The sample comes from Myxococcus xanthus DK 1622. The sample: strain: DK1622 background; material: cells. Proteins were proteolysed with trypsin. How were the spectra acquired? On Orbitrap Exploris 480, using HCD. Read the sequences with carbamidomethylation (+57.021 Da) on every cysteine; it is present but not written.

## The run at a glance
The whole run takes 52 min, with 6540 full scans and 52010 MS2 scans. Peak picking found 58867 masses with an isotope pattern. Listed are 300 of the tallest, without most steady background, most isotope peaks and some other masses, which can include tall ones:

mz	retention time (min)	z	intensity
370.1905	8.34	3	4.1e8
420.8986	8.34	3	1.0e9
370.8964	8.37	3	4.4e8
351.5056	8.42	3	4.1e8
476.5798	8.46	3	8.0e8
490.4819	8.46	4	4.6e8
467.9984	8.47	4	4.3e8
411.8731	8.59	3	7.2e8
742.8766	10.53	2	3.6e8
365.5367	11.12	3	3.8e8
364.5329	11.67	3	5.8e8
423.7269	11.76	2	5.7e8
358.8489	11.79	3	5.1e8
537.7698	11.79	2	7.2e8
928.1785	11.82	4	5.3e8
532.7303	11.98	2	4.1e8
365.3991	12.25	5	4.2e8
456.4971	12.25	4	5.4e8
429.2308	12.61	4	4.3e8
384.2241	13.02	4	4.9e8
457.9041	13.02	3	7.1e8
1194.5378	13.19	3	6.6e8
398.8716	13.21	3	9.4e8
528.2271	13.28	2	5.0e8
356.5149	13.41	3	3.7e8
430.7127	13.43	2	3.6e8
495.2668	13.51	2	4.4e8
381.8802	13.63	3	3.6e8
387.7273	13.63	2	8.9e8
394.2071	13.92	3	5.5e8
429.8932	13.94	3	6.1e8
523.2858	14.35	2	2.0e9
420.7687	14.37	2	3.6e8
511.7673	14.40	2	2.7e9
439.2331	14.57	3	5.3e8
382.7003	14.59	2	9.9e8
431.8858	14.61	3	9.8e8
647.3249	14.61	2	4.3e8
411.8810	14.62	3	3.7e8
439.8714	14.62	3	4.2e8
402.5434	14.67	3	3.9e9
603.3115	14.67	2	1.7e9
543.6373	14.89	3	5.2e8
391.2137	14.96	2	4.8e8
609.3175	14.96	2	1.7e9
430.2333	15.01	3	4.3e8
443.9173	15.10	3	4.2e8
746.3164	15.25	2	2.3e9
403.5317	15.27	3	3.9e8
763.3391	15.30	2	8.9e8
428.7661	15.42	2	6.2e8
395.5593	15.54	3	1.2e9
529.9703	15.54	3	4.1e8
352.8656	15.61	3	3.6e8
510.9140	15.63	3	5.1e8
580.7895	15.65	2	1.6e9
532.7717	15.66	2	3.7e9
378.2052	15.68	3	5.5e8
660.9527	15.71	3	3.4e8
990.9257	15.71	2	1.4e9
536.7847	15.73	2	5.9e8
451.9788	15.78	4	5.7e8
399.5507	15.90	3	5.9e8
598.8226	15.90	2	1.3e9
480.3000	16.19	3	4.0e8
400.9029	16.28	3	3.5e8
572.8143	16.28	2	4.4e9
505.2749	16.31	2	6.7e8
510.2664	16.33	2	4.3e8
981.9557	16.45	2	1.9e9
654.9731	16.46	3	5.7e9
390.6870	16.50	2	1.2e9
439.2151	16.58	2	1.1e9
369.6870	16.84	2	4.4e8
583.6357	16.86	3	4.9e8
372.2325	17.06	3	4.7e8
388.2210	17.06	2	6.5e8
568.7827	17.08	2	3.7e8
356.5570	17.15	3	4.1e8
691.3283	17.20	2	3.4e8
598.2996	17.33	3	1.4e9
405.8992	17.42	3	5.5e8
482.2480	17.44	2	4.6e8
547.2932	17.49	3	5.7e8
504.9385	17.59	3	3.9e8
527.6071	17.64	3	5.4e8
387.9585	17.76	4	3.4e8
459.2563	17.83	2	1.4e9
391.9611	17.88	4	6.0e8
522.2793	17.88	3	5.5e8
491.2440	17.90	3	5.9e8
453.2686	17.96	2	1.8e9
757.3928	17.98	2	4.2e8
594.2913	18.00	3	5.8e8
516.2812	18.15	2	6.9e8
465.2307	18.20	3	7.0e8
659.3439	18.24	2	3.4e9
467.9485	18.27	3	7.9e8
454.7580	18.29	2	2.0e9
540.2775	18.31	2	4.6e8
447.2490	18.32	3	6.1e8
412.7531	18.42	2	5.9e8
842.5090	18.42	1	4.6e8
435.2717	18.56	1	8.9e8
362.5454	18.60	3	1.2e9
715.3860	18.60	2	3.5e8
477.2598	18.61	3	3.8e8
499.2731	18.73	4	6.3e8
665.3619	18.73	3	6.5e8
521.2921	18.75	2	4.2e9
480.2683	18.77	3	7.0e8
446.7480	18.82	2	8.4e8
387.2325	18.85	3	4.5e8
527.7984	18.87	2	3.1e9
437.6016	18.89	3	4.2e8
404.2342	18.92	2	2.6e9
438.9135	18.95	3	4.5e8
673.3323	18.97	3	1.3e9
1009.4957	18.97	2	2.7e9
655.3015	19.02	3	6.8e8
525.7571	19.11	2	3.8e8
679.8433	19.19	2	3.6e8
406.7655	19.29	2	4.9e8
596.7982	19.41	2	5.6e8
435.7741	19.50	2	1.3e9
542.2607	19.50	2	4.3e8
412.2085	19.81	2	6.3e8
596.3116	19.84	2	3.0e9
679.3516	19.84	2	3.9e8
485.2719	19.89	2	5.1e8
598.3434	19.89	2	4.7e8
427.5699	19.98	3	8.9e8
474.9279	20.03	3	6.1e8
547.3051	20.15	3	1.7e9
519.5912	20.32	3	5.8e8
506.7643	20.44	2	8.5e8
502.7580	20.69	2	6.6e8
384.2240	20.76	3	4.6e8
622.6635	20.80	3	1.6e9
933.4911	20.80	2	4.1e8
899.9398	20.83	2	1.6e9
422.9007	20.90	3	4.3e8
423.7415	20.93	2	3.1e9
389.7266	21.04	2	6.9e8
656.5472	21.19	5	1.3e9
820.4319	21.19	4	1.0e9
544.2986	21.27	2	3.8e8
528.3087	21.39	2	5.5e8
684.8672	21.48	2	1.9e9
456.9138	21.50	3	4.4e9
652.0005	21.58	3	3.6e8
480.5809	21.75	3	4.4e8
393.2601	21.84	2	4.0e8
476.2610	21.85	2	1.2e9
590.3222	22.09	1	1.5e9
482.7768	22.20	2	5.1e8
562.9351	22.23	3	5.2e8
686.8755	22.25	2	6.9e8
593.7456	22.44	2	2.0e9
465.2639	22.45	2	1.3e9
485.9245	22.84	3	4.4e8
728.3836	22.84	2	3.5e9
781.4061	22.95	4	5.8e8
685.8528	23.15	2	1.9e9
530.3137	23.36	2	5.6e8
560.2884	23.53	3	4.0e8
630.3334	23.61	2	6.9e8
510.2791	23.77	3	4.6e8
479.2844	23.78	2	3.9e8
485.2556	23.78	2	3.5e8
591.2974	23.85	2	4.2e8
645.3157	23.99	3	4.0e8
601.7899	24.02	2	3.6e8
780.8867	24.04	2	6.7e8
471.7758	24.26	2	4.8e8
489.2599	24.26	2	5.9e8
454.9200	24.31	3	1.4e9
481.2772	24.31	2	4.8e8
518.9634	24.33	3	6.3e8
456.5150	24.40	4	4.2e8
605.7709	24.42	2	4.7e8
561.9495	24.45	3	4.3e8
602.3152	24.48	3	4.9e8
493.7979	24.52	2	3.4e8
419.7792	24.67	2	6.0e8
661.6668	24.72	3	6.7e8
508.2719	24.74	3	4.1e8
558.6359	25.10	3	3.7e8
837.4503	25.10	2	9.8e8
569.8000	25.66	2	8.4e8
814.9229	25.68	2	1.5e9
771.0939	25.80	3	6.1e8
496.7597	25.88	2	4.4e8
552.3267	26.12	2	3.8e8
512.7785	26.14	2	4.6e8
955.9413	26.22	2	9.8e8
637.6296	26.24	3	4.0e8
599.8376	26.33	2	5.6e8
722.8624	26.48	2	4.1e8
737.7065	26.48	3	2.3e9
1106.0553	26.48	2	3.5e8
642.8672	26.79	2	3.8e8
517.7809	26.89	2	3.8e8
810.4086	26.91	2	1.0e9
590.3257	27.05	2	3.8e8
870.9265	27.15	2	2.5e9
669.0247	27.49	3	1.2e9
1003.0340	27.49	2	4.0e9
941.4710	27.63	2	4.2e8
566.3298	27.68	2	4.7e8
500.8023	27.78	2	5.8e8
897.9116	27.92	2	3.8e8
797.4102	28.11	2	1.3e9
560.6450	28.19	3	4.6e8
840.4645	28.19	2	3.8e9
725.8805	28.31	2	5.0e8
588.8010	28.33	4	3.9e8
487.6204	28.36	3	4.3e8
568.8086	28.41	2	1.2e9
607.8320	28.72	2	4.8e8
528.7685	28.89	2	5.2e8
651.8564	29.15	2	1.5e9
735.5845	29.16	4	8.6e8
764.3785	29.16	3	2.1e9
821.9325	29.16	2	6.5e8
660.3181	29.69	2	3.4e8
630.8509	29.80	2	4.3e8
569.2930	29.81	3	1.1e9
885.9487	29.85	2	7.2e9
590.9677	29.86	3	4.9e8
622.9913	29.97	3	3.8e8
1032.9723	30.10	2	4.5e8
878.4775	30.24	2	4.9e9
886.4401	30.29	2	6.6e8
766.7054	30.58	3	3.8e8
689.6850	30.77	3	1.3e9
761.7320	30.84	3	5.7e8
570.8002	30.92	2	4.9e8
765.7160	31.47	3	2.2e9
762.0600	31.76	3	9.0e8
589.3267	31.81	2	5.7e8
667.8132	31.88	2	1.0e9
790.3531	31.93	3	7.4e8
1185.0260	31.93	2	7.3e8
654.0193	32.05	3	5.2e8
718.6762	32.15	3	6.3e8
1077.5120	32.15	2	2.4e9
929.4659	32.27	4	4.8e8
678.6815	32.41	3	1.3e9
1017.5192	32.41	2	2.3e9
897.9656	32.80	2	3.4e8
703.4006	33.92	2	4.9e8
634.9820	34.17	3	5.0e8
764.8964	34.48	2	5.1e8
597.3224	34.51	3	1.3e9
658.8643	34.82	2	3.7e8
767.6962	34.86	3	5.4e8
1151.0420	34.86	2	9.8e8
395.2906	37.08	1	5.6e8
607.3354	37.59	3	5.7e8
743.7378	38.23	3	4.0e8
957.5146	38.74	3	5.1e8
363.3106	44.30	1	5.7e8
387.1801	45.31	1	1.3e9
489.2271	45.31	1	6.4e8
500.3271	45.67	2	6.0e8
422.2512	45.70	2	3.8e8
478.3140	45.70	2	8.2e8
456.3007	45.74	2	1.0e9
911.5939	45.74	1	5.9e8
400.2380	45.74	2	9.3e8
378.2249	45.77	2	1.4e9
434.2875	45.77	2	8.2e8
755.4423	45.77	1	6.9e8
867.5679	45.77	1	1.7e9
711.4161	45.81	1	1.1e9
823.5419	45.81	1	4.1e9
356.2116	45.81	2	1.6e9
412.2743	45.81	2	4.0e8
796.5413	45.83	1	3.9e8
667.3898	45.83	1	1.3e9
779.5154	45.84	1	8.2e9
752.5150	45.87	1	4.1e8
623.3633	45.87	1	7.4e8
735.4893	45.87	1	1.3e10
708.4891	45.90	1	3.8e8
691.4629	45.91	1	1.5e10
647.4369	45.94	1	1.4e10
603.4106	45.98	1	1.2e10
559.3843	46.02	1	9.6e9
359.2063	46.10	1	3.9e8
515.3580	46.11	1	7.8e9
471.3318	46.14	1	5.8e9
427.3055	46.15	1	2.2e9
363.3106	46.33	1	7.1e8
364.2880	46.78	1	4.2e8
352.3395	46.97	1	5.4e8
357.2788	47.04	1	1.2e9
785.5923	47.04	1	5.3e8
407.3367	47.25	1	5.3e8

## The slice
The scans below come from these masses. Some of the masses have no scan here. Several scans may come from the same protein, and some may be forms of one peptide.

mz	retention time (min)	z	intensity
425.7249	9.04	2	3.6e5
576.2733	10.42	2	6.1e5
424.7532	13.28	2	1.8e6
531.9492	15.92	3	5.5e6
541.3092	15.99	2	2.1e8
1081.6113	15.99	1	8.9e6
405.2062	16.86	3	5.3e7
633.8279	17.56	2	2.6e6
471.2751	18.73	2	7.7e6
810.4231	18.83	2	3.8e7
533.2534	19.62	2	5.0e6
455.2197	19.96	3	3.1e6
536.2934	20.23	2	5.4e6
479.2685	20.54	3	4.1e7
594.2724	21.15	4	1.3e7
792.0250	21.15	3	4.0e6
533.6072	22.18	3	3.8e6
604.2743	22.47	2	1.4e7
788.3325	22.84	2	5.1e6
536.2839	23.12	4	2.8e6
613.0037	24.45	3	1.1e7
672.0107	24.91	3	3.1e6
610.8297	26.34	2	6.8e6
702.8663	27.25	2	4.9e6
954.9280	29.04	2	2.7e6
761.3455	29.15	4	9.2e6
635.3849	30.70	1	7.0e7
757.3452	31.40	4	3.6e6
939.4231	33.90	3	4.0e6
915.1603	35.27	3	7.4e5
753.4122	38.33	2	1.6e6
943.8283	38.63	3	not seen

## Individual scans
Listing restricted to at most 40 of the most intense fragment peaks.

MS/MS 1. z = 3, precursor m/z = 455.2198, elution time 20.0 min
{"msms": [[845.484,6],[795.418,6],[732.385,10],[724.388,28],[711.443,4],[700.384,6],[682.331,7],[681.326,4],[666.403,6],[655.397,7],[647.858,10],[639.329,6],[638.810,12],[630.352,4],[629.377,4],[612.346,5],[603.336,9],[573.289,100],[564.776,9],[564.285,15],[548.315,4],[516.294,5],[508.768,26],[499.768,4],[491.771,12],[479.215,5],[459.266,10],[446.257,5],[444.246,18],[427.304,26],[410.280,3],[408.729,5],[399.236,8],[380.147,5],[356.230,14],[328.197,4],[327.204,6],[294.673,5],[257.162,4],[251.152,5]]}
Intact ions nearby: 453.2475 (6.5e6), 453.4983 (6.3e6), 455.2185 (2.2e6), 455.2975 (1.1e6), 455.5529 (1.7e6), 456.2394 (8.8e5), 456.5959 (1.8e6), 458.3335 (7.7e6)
Peptide call: SMEEAVEWARR
Chance of being right: 0.99
Other contenders: n/a
Peaks accounted for: 294.673: y4^2 | 408.729: y6^2 | 444.246: y7^2 | 508.768: y8^2 | 564.285: y9-H2O^2 | 564.776: y9-NH3^2 | 573.289: y9^2 | 638.810: y10^2

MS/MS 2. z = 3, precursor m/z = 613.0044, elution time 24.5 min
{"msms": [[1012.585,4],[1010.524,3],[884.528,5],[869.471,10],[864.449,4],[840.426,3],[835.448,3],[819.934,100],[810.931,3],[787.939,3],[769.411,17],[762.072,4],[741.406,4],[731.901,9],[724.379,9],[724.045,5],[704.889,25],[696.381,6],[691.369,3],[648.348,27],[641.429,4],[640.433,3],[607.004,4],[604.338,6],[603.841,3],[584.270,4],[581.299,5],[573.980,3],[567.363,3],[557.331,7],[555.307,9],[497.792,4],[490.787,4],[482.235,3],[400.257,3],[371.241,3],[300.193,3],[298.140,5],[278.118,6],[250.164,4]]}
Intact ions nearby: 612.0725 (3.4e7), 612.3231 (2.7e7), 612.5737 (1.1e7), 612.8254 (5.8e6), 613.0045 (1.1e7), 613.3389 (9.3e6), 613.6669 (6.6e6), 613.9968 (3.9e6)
Peptide call: VVTELWEQERPVPVR
Chance of being right: 0.99
Other contenders: n/a
Peaks accounted for: 300.193: b3 | 371.241: y3 | 490.787: y8^2 | 555.307: y9^2 | 567.363: y5 | 607.004: prec-H2O^3 | 648.348: y10^2 | 696.381: y11-NH3^2 | 704.889: y11^2 | 769.411: y12^2 | 810.931: y13-H2O^2 | 819.934: y13^2 | 869.471: y14^2

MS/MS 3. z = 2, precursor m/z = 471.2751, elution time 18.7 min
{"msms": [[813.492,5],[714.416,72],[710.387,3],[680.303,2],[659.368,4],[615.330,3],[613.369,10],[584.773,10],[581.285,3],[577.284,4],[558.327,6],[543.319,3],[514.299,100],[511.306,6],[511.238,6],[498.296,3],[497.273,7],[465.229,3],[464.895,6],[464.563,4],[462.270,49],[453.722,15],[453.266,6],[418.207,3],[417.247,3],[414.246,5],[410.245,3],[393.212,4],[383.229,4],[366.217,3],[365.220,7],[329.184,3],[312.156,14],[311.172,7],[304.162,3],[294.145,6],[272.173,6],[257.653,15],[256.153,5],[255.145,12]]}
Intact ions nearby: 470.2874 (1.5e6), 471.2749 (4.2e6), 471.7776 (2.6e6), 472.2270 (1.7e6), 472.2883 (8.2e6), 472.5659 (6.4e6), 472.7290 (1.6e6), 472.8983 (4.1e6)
Peptide call: QVTVPLER
Chance of being right: 0.99
Other contenders: n/a
Peaks accounted for: 257.653: y4^2 | 304.162: y2 | 311.172: b3-H2O | 312.156: b3-NH3 | 329.184: b3 | 417.247: y3 | 462.270: prec-H2O^2 | 497.273: y4-NH3 | 514.299: y4 | 613.369: y5 | 714.416: y6 | 813.492: y7

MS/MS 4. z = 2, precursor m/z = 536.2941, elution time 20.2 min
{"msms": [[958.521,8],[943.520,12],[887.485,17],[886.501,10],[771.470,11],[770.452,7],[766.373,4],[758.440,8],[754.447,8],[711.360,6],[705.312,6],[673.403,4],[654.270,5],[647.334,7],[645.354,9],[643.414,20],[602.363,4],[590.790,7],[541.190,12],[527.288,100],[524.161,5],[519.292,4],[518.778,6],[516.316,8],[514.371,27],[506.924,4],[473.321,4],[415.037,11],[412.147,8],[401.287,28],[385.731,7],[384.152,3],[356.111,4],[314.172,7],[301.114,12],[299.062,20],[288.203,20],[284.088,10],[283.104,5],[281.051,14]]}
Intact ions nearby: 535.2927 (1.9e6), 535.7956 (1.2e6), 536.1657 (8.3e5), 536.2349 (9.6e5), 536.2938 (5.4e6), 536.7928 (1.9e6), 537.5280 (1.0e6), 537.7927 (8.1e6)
Peptide call: QGDQELLIR
Chance of being right: 0.99
Other contenders: n/a
Peaks accounted for: 283.104: b3-H2O | 284.088: b3-NH3 | 288.203: y2 | 301.114: b3 | 401.287: y3 | 412.147: b4-NH3 | 514.371: y4 | 527.288: prec-H2O^2 | 541.190: b5-NH3 | 643.414: y5 | 654.270: b6-NH3 | 754.447: y6-NH3 | 766.373: b7-H2O | 771.470: y6 | 886.501: y7 | 943.520: y8

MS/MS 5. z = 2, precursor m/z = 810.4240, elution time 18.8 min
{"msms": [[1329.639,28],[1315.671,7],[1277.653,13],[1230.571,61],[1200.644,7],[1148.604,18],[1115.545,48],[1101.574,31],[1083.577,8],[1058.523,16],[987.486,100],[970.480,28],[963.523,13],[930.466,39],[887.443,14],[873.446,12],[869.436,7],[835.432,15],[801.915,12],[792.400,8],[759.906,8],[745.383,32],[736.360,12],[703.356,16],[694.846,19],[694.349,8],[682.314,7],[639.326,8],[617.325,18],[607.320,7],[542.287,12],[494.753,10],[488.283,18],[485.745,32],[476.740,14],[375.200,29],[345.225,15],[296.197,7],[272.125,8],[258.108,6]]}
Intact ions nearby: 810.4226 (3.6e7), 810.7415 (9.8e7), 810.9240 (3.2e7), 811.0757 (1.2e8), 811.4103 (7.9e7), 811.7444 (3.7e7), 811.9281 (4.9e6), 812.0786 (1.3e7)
Peptide call: TLQEGQKVEFDVAR
Chance of being right: 0.95
Other contenders: TLQEGQKVEFEVGR (confidence 0.05)
Another sequence also explains some of the peaks.
Peaks accounted for, taking the likeliest candidate: 345.225: y3 | 607.320: y5 | 639.326: y11^2 | 694.349: y12-H2O^2 | 694.846: y12-NH3^2 | 703.356: y12^2 | 736.360: y6 | 759.906: y13^2 | 801.915: prec-NH3^2 | 835.432: y7 | 963.523: y8 | 1148.604: y10 | 1277.653: y11
Looks chimeric with: ITVDKDNTTIVDGAGGQQEIEAR/3 at m/z 810.74, with 375.200: y3 | 488.283: y4 | 617.325: y5 | 745.383: y6 | 873.446: y7 | 887.443: b8 | 930.466: y8 | 987.486: y9 | 1058.523: y10 | 1101.574: b10 | 1115.545: y11 | 1200.644: b11 | 1230.571: y12 | 1315.671: b12 | 1329.639: y13

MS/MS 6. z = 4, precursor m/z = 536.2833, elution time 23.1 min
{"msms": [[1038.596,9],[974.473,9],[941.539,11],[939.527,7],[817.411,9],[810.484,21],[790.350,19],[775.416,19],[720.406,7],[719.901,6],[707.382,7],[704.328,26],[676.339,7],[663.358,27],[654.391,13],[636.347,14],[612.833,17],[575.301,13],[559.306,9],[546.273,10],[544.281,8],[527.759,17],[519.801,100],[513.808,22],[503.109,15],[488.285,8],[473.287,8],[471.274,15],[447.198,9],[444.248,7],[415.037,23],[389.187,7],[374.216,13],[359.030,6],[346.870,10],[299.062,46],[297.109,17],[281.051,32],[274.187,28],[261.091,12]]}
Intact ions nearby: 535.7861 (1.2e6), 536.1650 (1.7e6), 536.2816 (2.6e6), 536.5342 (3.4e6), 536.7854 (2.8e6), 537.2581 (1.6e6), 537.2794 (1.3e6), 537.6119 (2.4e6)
Peptide call: KISDMELTGEPPDKIELAR
Chance of being right: 0.90
Other contenders: n/a
Peaks accounted for: 346.870: y9^3 | 444.248: b4 | 471.274: y8^2 | 488.285: y4 | 519.801: y9^2 | 612.833: y11^2 | 663.358: y12^2 | 704.328: b6 | 719.901: y13^2 | 720.406: y13^2+i | 775.416: y14-H2O^2 | 817.411: b7 | 941.539: y8 | 1038.596: y9
Looks chimeric with: RTGSAAMDLAYVAAGR/3 at m/z 537.28, with 374.216: y4 | 473.287: y5 | 544.281: b6 | 636.347: y6 | 707.382: y7 | 790.350: b8 | 974.473: b10

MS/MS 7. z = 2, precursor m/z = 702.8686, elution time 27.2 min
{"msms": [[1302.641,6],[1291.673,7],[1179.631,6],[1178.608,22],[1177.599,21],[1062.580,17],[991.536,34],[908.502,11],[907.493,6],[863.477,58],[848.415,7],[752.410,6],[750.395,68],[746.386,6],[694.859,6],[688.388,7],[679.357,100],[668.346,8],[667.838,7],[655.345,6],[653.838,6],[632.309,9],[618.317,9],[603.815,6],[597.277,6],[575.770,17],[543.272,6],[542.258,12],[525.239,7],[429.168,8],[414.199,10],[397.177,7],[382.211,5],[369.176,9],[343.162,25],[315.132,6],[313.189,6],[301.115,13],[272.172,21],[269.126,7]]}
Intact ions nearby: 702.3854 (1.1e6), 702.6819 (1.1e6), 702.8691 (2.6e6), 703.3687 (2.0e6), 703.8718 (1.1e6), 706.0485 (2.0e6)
Peptide call: INDAQLAPFYPR
Chance of being right: 0.99
Other contenders: n/a
Peaks accounted for: 272.172: y2 | 301.115: internal NDA | 313.189: internal AQL | 315.132: internal DAQ | 343.162: b3 | 397.177: b4-NH3 | 414.199: b4 | 542.258: b5 | 655.345: b6 | 679.357: y5 | 750.395: y6 | 863.477: y7 | 991.536: y8 | 1062.580: y9 | 1177.599: y10 | 1178.608: y10+i

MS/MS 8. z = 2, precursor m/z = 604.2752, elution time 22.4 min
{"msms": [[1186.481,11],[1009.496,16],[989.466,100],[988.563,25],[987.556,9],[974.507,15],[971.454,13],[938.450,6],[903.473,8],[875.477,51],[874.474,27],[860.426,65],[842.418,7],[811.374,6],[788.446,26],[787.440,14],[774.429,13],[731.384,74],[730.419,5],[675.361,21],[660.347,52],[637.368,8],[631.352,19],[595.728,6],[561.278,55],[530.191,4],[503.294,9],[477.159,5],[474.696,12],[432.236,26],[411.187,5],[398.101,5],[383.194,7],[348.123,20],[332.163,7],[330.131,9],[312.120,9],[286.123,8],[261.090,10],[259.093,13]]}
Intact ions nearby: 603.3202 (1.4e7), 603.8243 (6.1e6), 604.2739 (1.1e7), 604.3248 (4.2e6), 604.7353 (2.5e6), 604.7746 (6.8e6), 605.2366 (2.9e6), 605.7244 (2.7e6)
Peptide call: SMEEAVEWAR
Chance of being right: 0.99
Other contenders: n/a
Peaks accounted for: 259.093: internal EE | 261.090: internal ME | 312.120: internal EEA-H2O | 330.131: internal EEA | 348.123: b3 | 432.236: y3 | 530.191: b5-H2O | 561.278: y4 | 660.347: y5 | 731.384: y6 | 842.418: y7-H2O | 860.426: y7 | 971.454: y8-H2O | 989.466: y8
Looks chimeric with: SMLSGVQSQLR/2 at m/z 603.32, with 332.163: b3 | 503.294: y4 | 631.352: y5 | 730.419: y6 | 787.440: y7 | 874.474: y8 | 987.556: y9

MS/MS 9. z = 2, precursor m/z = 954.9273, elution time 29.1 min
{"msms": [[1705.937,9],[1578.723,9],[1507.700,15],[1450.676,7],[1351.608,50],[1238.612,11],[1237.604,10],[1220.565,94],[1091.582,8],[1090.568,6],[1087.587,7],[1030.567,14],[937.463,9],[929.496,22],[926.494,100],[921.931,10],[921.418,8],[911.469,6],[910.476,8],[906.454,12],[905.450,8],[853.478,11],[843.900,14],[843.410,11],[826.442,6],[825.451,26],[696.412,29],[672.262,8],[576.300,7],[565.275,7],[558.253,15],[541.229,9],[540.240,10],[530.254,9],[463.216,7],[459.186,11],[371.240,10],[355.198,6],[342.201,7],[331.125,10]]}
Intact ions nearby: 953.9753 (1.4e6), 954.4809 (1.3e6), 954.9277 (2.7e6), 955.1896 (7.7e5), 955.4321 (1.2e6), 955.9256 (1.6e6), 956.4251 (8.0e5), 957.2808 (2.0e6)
Peptide call: NSEAGVMPGEQLMTEMGK
Chance of being right: 0.90
Other contenders: n/a
Peaks accounted for: 331.125: b3 | 459.186: b5 | 530.254: a6 | 540.240: b6-H2O | 541.229: b6-NH3 | 558.253: b6 | 565.275: y5 | 672.262: b7-NH3 | 937.463: y8 | 1220.565: y11 | 1351.608: y12 | 1450.676: y13 | 1507.700: y14 | 1578.723: y15

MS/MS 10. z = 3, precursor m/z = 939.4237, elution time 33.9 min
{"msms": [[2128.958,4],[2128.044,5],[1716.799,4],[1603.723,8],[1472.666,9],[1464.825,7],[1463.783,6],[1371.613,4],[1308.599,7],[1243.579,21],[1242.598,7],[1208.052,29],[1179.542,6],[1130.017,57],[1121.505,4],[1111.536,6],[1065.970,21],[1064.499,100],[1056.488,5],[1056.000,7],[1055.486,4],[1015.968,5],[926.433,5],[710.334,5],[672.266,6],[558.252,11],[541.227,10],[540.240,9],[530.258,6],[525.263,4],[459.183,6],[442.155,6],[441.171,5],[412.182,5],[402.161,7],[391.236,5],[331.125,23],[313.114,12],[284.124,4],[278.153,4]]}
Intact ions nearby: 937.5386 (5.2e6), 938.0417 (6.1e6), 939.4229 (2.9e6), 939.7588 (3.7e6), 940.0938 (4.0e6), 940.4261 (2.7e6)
Compared with scan 9, this peptide measures about 907.41 Da heavier. Recurring here: that scan's b3, b5 and b6. Moved by the same mass: that scan's y5 to 1472.666 (y12 here).
Peptide call: NSEAGVMPGEQLMTEMGKYNEELMK
Chance of being right: 0.99
Other contenders: n/a
Peaks accounted for: 278.153: y2 | 284.124: internal PGE | 313.114: b3-H2O | 331.125: b3 | 391.236: y3 | 402.161: b4 | 412.182: internal PGEQ | 441.171: b5-H2O | 442.155: b5-NH3 | 459.183: b5 | 525.263: internal PGEQL | 530.258: a6 | 540.240: b6-H2O | 541.227: b6-NH3 | 558.252: b6 | 672.266: b7-NH3 | 926.433: y7 | 1015.968: y17^2 | 1055.486: y18-H2O^2 | 1064.499: y18^2 | 1111.536: y9 | 1121.505: y19-NH3^2 | 1130.017: y19^2 | 1179.542: y20^2 | 1208.052: y21^2 | 1242.598: y10 | 1243.579: y22^2 | 1371.613: y11 | 1472.666: y12 | 1603.723: y13 | 1716.799: y14

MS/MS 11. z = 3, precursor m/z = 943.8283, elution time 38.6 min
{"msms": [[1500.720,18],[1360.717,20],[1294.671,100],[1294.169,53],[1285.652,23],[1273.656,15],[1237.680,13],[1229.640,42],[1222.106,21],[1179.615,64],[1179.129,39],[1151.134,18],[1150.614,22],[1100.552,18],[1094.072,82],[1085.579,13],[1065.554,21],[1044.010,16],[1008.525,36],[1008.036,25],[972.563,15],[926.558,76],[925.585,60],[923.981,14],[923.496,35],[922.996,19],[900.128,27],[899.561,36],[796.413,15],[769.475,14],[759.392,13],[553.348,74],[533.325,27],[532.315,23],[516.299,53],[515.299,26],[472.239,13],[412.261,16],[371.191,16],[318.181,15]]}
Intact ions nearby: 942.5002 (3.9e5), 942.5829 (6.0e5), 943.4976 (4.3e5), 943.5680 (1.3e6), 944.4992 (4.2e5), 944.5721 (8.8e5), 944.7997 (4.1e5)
Peptide call: IQETGLGDAVTLLGAVSEDTVRGEIER with an M+1 precursor
Chance of being right: 0.90
Other contenders: n/a
Peaks accounted for: 371.191: b3 | 472.239: b4 | 759.392: y14^2 | 922.996: y17^2 | 923.496: y17^2+i | 1008.036: y19^2 | 1065.554: y20^2 | 1094.072: y21^2 | 1150.614: y22^2 | 1179.129: y23^2 | 1229.640: y24^2 | 1285.652: y25-NH3^2 | 1294.169: y25^2 | 1294.671: b13-NH3 | 1500.720: y14-NH3

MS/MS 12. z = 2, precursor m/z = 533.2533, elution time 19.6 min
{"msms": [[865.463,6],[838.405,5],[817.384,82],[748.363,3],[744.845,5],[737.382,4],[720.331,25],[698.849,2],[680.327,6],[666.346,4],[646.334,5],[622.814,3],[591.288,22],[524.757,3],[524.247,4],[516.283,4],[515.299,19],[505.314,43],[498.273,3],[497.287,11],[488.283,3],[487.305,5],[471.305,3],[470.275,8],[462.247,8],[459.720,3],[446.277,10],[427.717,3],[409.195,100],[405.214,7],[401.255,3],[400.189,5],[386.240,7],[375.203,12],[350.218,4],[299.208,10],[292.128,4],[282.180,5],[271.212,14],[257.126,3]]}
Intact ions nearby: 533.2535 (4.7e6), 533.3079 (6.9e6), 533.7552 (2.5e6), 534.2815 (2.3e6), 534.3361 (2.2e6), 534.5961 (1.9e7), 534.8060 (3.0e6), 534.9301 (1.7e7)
Peptide call: FTPEETWR
Chance of being right: 0.99
Other contenders: n/a
Peaks accounted for: 400.189: y6-H2O^2 | 409.195: y6^2 | 459.720: y7^2 | 462.247: y3 | 524.247: prec-H2O^2 | 591.288: y4 | 720.331: y5 | 817.384: y6

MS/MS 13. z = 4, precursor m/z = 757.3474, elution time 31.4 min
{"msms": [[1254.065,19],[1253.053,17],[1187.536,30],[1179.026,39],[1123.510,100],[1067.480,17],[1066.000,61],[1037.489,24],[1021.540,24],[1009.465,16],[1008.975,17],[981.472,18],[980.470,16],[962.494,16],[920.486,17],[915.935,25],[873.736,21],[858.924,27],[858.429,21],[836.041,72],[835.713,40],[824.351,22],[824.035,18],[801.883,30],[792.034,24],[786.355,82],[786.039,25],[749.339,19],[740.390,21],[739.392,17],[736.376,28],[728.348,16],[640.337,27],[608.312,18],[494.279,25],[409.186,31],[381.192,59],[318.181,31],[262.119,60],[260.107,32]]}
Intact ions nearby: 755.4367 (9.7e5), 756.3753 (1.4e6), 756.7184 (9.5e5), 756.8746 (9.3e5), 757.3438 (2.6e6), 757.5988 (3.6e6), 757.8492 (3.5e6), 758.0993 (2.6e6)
Peptide call: GFGFIMQDGGGEDLFCHHTAIQTQGFR
Chance of being right: 0.99
Other contenders: n/a
Peaks accounted for: 260.107: internal MQ | 262.119: b3 | 318.181: internal GFI | 381.192: a4 | 409.186: b4 | 608.312: y5 | 728.348: y12^2 | 736.376: y6 | 749.339: y20^3 | 792.034: y21^3 | 801.883: y13^2 | 835.713: y22^3 | 836.041: y22^3+i | 858.429: y14^2 | 858.924: y14^2+i | 915.935: y15^2 | 920.486: y8 | 980.470: y16^2 | 1008.975: y17^2 | 1009.465: prec^3 | 1021.540: y9 | 1037.489: y18^2 | 1066.000: y19^2 | 1067.480: b11 | 1123.510: y20^2 | 1179.026: y21-NH3^2 | 1187.536: y21^2 | 1253.053: y22^2

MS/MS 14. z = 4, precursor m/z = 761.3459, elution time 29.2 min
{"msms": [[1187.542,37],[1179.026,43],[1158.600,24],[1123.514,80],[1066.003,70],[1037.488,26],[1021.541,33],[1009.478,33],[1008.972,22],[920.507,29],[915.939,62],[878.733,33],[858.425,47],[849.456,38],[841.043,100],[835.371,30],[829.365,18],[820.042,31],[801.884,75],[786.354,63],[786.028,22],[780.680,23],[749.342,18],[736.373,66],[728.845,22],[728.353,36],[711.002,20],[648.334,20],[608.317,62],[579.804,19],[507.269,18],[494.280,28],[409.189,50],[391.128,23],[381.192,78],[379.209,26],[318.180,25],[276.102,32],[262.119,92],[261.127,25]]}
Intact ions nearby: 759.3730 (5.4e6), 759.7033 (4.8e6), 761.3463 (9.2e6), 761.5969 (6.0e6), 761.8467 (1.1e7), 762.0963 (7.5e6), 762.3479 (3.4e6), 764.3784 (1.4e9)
Relative to scan 13, the neutral mass is about 15.99 Da heavier. Shared peaks include scan 13's y14^2, y15^2, y17^2, y18^2, y19^2, y20^2, y20^3 and y21^2. Moved by the same mass, divided by the ion's charge: that scan's y22^3 to 841.043.
Peptide call: GFGFIM[+15.9949]QDGGGEDLFCHHTAIQTQGFR
Chance of being right: 0.99
Other contenders: n/a
Peaks accounted for: 261.127: internal IM[+15.9949] | 262.119: b3 | 276.102: internal M[+15.9949]Q | 318.180: internal GFI | 379.209: y3 | 381.192: a4 | 391.128: internal M[+15.9949]QD | 409.189: b4 | 507.269: y4 | 579.804: y10^2 | 608.317: y5 | 648.334: y11^2 | 711.002: y19^3 | 728.353: y12^2 | 736.373: y6 | 749.342: y20^3 | 801.884: y13^2 | 841.043: y22^3 | 849.456: y7 | 858.425: y14^2 | 878.733: y23^3 | 915.939: y15^2 | 920.507: y8 | 1008.972: y17^2 | 1009.478: y17^2+i | 1021.541: y9 | 1037.488: y18^2 | 1066.003: y19^2 | 1123.514: y20^2 | 1158.600: y10 | 1179.026: y21-NH3^2 | 1187.542: y21^2

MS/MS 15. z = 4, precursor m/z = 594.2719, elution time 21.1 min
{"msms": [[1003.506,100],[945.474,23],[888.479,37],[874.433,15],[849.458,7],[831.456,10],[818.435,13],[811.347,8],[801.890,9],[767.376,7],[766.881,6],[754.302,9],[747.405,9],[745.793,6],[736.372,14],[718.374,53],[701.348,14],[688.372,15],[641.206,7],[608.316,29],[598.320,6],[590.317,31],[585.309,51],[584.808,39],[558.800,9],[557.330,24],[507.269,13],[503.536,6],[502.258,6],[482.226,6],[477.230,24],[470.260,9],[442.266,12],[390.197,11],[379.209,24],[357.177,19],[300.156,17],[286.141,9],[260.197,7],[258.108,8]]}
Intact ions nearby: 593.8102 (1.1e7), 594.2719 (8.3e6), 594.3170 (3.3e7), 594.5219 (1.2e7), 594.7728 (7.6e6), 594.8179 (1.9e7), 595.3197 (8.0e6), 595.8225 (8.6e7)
Relative to scan 13, this peptide measures about 652.30 Da lighter. Recurring here: scan 13's y5, y6 and y13^2.
Peptide call: QDGGGEDLFCHHTAIQTQGFR
Chance of being right: 0.90
Other contenders: n/a
Peaks accounted for: 379.209: y3 | 507.269: y4 | 608.316: y5 | 736.372: y6 | 754.302: b8-H2O | 801.890: y13^2 | 811.347: b15-NH3^2 | 849.458: y7

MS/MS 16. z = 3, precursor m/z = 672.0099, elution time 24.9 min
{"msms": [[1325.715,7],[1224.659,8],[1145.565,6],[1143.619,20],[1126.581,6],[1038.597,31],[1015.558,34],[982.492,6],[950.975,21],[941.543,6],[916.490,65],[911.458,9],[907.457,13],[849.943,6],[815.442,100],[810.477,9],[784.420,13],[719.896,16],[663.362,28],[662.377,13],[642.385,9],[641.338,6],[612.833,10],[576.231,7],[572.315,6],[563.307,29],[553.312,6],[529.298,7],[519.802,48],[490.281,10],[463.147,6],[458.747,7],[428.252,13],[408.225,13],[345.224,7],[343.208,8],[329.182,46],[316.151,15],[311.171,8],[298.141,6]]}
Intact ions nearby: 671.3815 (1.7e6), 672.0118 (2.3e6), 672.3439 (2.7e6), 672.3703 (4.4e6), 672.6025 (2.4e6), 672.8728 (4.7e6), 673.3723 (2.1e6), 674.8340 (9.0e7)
Compared with scan 6, this peptide measures about 128.10 Da lighter. Shared peaks include that scan's y8, y9, y9^2, y11^2, y12^2 and y13^2. Moved by the same mass: that scan's b4 to 316.151 (b3 here), b6 to 576.231 (b5 here).
Peptide call: ISDMELTGEPPDKIELAR
Chance of being right: 0.99
Other contenders: n/a
Peaks accounted for: 298.141: b3-H2O | 316.151: b3 | 463.147: internal SDME | 519.802: y9^2 | 576.231: b5 | 612.833: y11^2 | 663.362: y12^2 | 719.896: y13^2 | 784.420: y14^2 | 849.943: y15^2 | 907.457: y16^2 | 911.458: b17-H2O^2 | 941.543: y8 | 950.975: y17^2 | 1038.597: y9 | 1224.659: y11 | 1325.715: y12
Looks chimeric with: TVQVTPVEFPAR/2 at m/z 672.37, with 329.182: b3 | 343.208: y3 | 428.252: b4 | 490.281: y4 | 529.298: b5 | 815.442: y7 | 916.490: y8 | 1015.558: y9 | 1143.619: y10

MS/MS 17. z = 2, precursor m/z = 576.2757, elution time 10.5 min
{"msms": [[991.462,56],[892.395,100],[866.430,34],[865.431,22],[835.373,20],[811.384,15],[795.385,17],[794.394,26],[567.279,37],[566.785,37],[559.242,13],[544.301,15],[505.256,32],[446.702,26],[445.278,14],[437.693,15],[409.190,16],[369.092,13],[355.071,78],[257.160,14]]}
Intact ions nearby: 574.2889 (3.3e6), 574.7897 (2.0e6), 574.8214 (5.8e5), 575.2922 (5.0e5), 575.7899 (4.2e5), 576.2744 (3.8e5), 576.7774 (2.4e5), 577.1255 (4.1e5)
Peptide call: GHGPEQGTAGVAA
Chance of being right: 0.70
Other contenders: other (confidence 0.30)
Peaks accounted for: 409.190: b9-H2O^2 | 437.693: b10-H2O^2 | 446.702: b10^2 | 567.279: prec-H2O^2 | 835.373: b9 | 892.395: b10 | 991.462: b11

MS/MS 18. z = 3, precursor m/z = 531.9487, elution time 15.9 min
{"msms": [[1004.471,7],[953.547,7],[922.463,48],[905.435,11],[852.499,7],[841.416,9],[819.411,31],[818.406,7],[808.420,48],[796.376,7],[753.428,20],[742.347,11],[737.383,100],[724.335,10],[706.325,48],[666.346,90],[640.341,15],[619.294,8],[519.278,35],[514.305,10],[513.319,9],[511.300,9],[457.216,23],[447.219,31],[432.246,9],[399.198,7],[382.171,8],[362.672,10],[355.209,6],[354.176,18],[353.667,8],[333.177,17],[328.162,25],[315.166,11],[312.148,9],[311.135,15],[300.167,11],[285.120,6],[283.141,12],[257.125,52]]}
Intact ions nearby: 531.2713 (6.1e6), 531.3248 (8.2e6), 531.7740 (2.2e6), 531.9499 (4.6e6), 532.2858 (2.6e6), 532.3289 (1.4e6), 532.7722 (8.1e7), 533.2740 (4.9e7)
Peptide call: RGENPSTVLEGVHAK
Chance of being right: 0.99
Other contenders: n/a
Peaks accounted for: 312.148: b6-H2O^2 | 355.209: y3 | 362.672: b7-H2O^2 | 457.216: b4 | 511.300: y5 | 640.341: y6 | 724.335: b7-H2O | 742.347: b7 | 753.428: y7 | 841.416: b8 | 852.499: y8 | 953.547: y9
Looks chimeric with: AANAAFSVEGK/2 at m/z 532.77, with 257.125: b3 | 328.162: b4 | 333.177: y3 | 399.198: b5 | 432.246: y4 | 519.278: y5 | 666.346: y6 | 737.383: y7 | 808.420: y8 | 922.463: y9

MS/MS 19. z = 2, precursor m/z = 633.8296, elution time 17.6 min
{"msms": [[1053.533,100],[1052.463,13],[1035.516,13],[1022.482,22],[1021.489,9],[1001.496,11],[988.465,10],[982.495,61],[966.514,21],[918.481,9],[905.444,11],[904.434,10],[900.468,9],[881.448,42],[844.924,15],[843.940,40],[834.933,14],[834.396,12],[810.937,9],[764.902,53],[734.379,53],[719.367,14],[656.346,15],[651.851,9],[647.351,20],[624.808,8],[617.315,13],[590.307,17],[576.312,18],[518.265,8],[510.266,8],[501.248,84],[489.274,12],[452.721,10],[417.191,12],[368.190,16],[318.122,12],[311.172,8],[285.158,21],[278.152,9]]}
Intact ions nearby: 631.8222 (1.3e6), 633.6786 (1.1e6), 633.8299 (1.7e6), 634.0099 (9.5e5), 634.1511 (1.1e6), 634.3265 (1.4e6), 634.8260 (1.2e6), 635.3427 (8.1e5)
Peptide call: NVATFSASGTVGR
Chance of being right: 0.90
Other contenders: n/a
Peaks accounted for: 285.158: b3 | 368.190: b4-H2O | 489.274: y5 | 518.265: y11-H2O^2 | 576.312: y6 | 647.351: y7 | 734.379: y8 | 881.448: y9 | 982.495: y10 | 1035.516: b11 | 1053.533: y11

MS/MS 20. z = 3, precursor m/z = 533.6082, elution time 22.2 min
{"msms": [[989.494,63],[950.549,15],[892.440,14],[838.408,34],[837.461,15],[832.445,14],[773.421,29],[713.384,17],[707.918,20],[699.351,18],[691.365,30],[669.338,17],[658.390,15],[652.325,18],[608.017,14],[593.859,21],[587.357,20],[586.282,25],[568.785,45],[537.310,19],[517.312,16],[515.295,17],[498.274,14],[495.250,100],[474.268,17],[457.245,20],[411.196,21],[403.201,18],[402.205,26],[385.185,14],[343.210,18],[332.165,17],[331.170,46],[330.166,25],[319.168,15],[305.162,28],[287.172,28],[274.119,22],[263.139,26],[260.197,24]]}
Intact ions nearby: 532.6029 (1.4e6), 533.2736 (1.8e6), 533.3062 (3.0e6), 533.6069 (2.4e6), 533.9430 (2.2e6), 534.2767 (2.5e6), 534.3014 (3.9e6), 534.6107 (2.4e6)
Peptide call: YVSLFPNSPHNPAR
Chance of being right: 0.99
Other contenders: n/a
Peaks accounted for: 263.139: b2 | 332.165: b3-H2O | 343.210: y3 | 495.250: y9^2 | 568.785: y10^2 | 691.365: y6 | 892.440: y8 | 989.494: y9

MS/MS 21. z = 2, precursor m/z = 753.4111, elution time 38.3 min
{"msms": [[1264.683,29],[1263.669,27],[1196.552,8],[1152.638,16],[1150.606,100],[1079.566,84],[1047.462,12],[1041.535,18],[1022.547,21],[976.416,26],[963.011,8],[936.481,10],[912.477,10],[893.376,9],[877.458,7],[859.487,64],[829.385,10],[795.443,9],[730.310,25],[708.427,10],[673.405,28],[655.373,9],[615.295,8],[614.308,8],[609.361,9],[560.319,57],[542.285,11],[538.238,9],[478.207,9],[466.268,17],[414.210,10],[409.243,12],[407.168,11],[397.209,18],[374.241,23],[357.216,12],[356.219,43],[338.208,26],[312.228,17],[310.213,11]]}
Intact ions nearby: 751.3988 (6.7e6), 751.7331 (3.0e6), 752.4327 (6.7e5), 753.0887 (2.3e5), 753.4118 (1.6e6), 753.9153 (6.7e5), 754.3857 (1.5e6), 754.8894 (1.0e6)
Peptide call: ELIAGYWIWQVK
Chance of being right: 0.95
Other contenders: n/a
Peaks accounted for: 338.208: b3-H2O | 356.219: b3 | 357.216: y3-NH3 | 374.241: y3 | 409.243: b4-H2O | 466.268: b5-H2O | 478.207: internal AGYW | 560.319: y4 | 614.308: internal WIWQ | 673.405: y5 | 859.487: y6 | 1022.547: y7 | 1079.566: y8 | 1150.606: y9

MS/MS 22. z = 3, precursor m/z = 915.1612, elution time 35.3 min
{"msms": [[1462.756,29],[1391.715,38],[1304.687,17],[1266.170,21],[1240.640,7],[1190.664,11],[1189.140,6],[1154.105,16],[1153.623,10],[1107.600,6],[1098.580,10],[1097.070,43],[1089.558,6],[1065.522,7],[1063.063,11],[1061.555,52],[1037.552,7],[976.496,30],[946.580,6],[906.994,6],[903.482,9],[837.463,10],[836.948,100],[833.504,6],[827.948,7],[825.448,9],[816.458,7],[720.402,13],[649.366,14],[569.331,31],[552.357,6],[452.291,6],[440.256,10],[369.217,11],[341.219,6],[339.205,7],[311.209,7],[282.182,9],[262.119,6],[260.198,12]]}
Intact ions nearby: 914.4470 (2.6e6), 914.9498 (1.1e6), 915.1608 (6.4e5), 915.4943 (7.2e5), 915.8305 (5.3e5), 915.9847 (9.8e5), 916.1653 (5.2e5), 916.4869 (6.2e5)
Peptide call: VLGPALAGLPDAEREAMLEQLPPDLK
Chance of being right: 0.90
Other contenders: n/a
Peaks accounted for: 260.198: y2 | 282.182: internal PAL | 339.205: internal QLP | 569.331: y5 | 976.496: y17^2 | 1061.555: y19^2 | 1097.070: y20^2 | 1153.623: y21^2 | 1189.140: y22^2 | 1266.170: y24^2

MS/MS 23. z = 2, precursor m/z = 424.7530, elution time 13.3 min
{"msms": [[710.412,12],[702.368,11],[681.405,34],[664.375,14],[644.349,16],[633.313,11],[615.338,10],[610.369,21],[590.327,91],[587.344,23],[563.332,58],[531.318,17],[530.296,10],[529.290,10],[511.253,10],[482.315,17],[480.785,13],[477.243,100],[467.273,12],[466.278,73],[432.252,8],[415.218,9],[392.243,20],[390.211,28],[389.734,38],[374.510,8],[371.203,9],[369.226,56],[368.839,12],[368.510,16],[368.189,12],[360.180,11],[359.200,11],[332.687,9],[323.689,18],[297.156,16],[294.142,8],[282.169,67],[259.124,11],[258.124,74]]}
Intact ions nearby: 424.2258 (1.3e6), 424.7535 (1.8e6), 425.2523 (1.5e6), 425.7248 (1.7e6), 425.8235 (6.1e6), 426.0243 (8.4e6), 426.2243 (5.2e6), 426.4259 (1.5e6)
Peptide call: LATPPPPR
Chance of being right: 0.98
Other contenders: n/a
Peaks accounted for: 282.169: y5^2 | 323.689: y6-H2O^2 | 369.226: y3 | 466.278: y4 | 563.332: y5 | 664.375: y6

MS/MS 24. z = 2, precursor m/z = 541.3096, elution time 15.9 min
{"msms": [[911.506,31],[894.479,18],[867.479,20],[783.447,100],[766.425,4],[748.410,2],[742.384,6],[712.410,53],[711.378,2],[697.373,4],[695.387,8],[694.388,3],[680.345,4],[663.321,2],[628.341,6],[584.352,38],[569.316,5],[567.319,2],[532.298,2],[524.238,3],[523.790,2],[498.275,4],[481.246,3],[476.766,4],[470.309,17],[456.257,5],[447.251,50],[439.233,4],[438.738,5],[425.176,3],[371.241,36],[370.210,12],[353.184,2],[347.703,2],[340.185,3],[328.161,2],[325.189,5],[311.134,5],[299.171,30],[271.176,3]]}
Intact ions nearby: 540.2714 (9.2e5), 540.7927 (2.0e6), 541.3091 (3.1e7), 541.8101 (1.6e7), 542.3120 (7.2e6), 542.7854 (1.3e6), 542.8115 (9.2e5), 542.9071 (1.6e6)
Peptide call: GLQAQNVRPV
Chance of being right: 0.99
Other contenders: n/a
Peaks accounted for: 271.176: a3 | 299.171: b3 | 328.161: internal QAQ | 353.184: b4-NH3 | 370.210: b4 | 371.241: y3 | 456.257: y8^2 | 470.309: y4 | 481.246: b5-NH3 | 498.275: internal QNVR | 584.352: y5 | 695.387: y6-NH3 | 711.378: b7 | 712.410: y6 | 766.425: y7-NH3 | 783.447: y7 | 867.479: b8 | 894.479: y8-NH3 | 911.506: y8

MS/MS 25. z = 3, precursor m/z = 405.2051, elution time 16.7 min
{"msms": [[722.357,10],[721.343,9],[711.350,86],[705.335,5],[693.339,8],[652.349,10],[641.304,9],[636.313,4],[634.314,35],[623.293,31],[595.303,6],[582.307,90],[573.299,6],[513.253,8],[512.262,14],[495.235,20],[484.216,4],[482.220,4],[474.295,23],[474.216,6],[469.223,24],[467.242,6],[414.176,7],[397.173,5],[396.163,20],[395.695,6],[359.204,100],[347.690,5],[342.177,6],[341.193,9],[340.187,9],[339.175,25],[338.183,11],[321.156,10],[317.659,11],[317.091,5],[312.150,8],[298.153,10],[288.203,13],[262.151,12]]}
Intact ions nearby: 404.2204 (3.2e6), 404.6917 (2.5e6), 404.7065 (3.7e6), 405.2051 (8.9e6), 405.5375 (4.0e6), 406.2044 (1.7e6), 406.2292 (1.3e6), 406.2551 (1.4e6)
Peptide call: EFHVQVDPSR
Chance of being right: 0.99
Other contenders: n/a
Peaks accounted for: 262.151: y2 | 312.150: b5-H2O^2 | 321.156: b5^2 | 341.193: y3-H2O | 342.177: y3-NH3 | 359.204: y3 | 396.163: b3-H2O | 414.176: b3 | 495.235: b4-H2O | 512.262: internal FHVQ | 573.299: y5 | 623.293: b5-H2O | 641.304: b5 | 722.357: b6-H2O

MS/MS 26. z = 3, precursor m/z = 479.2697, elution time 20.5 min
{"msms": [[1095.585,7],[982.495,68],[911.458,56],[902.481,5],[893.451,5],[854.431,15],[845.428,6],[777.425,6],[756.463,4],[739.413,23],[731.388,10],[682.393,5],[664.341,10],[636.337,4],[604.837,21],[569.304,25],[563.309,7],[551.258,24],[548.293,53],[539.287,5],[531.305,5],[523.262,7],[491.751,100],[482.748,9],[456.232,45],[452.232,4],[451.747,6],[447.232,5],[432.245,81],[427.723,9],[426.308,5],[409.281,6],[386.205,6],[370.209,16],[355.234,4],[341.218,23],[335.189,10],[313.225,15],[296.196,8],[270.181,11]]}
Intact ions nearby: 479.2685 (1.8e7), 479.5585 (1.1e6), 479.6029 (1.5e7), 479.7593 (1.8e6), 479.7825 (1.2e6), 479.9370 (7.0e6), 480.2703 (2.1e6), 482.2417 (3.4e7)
Peptide call: AGVLLAGDGLHPSTK
Chance of being right: 0.99
Other contenders: n/a
Peaks accounted for: 270.181: internal GVL | 313.225: a4 | 335.189: y3 | 341.218: b4 | 355.234: internal LLAG | 370.209: y7^2 | 427.723: y8^2 | 432.245: y4 | 447.232: y9-H2O^2 | 456.232: y9^2 | 482.748: y10-H2O^2 | 491.751: y10^2 | 539.287: y11-H2O^2 | 548.293: y11^2 | 569.304: y5 | 604.837: y12^2 | 636.337: b14-H2O^2 | 682.393: y6 | 739.413: y7 | 854.431: y8 | 893.451: y9-H2O | 911.458: y9 | 982.495: y10 | 1095.585: y11

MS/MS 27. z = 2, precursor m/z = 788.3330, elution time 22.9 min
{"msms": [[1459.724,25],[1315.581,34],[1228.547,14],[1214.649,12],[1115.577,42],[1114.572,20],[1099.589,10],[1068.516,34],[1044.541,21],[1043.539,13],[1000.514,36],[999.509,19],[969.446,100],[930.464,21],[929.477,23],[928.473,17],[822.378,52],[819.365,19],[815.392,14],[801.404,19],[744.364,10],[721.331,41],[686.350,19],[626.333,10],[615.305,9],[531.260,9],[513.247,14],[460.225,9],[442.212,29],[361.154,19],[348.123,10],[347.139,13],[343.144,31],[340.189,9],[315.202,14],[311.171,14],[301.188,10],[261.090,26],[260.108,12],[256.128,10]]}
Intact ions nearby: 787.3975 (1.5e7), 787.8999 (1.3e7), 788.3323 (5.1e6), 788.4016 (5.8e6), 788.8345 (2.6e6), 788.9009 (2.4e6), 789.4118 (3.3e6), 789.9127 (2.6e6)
Peptide call: MESCVFTGCDLTR
Chance of being right: 0.99
Other contenders: n/a
Peaks accounted for: 261.090: b2 | 347.139: internal SCV | 348.123: b3 | 721.331: y6 | 822.378: y7 | 969.446: y8 | 1068.516: y9 | 1228.547: y10 | 1315.581: y11

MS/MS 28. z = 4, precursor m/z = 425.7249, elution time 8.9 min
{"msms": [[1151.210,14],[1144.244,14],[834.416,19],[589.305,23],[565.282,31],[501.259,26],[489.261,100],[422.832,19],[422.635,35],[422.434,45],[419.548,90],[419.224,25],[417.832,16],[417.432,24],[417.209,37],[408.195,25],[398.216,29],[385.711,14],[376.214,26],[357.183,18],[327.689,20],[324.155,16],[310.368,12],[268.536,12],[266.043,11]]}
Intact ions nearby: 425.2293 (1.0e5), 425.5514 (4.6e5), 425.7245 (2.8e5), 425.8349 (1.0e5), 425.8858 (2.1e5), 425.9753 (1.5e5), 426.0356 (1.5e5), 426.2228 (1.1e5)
Peptide call: AKPPEAEPEPERPPR
Chance of being right: 0.90
Other contenders: n/a
Peaks accounted for: 324.155: internal PPE | 327.689: y5^2 | 376.214: y6^2 | 489.261: y8^2 | 589.305: y10^2

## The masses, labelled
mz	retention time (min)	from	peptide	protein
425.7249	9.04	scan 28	AKPPEAEPEPERPPR	Uncharacterized protein (Q1D9L3)
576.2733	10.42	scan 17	GHGPEQGTAGVAA (uncertain)	Heavy metal efflux pump, CzcA family (Q1CVN1), if the peptide is right
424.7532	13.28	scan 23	LATPPPPR	Uncharacterized protein (Q1D9L3)
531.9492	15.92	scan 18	RGENPSTVLEGVHAK	Heavy metal efflux pump, CzcA family (Q1CVN1)
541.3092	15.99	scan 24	GLQAQNVRPV	Cold-shock protein, CspA family (Q1D730)
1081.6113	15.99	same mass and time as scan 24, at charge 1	GLQAQNVRPV	Cold-shock protein, CspA family (Q1D730)
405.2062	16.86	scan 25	EFHVQVDPSR	Heavy metal efflux pump, CzcA family (Q1CVN1)
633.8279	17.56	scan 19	NVATFSASGTVGR	popC
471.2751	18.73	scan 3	QVTVPLER	Heavy metal efflux pump, CzcA family (Q1CVN1)
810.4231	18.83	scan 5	TLQEGQKVEFDVAR	Cold-shock protein, CspA family (Q1D730)
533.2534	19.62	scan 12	FTPEETWR	Heavy metal efflux pump, CzcA family (Q1CVN1)
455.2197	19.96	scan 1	SMEEAVEWARR	DGPF domain protein (Q1CY90)
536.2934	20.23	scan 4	QGDQELLIR	Heavy metal efflux pump, CzcA family (Q1CVN1)
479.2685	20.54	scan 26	AGVLLAGDGLHPSTK	DGPF domain protein (Q1CY90)
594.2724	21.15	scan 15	QDGGGEDLFCHHTAIQTQGFR	Cold-shock protein, CspA family (Q1D730)
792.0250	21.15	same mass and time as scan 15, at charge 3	QDGGGEDLFCHHTAIQTQGFR	Cold-shock protein, CspA family (Q1D730)
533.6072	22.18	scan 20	YVSLFPNSPHNPAR	popC
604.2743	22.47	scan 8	SMEEAVEWAR	DGPF domain protein (Q1CY90)
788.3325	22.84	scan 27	MESCVFTGCDLTR	Pentapeptide repeat domain protein (Q1D649)
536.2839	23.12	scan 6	KISDMELTGEPPDKIELAR	Uncharacterized protein (Q1D708)
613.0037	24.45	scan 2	VVTELWEQERPVPVR	Heavy metal efflux pump, CzcA family (Q1CVN1)
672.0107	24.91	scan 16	ISDMELTGEPPDKIELAR	Uncharacterized protein (Q1D708)
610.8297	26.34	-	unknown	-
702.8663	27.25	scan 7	INDAQLAPFYPR	Uncharacterized protein (Q1D708)
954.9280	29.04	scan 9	NSEAGVMPGEQLMTEMGK	DGPF domain protein (Q1CY90)
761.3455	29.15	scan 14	GFGFIM[+15.9949]QDGGGEDLFCHHTAIQTQGFR	Cold-shock protein, CspA family (Q1D730)
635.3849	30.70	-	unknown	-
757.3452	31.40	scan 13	GFGFIMQDGGGEDLFCHHTAIQTQGFR	Cold-shock protein, CspA family (Q1D730)
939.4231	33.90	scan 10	NSEAGVMPGEQLMTEMGKYNEELMK	DGPF domain protein (Q1CY90)
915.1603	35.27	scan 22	VLGPALAGLPDAEREAMLEQLPPDLK	Uncharacterized protein (Q1D9L3)
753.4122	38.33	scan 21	ELIAGYWIWQVK	DGPF domain protein (Q1CY90)
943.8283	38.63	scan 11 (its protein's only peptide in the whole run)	IQETGLGDAVTLLGAVSEDTVRGEIER with an M+1 precursor	Glycosyl transferase, group 1 family protein (Q1CVM3) (rests on one peptide)

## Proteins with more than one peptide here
- Scans 1, 8, 9, 10, 21 and 26: 6 peptides of DGPF domain protein (MXAN_6510, Q1CY90). These scans cover residues 12-51 and 74-96 of its 144 residues.
- Scans 2, 3, 4, 12, 18 and 25: 6 peptides of Heavy metal efflux pump, CzcA family (MXAN_7437, Q1CVN1). These scans cover residues 64-71, 182-191, 220-228, 288-302, 618-625 and 744-758 of its 1057 residues. Scan 17 may belong here too.
- Scans 5, 13, 14, 15 and 24: 4 peptides of Cold-shock protein, CspA family (MXAN_3345, Q1D730). These scans cover residues 14-54 and 58-67 of its 67 residues.
- Scans 6, 7 and 16: 3 peptides of Uncharacterized protein (MXAN_3368, Q1D708). These scans cover residues 121-139 and 240-251 of its 256 residues.
- Scans 19 and 20: 2 peptides of Subtilisin-like protease PopC (popC, Q1DFT5). These scans cover residues 220-233 and 377-389 of its 475 residues.
- Scans 22, 23 and 28: 3 peptides of Uncharacterized protein (MXAN_2440, Q1D9L3). These scans cover residues 178-203, 316-323 and 673-687 of its 740 residues.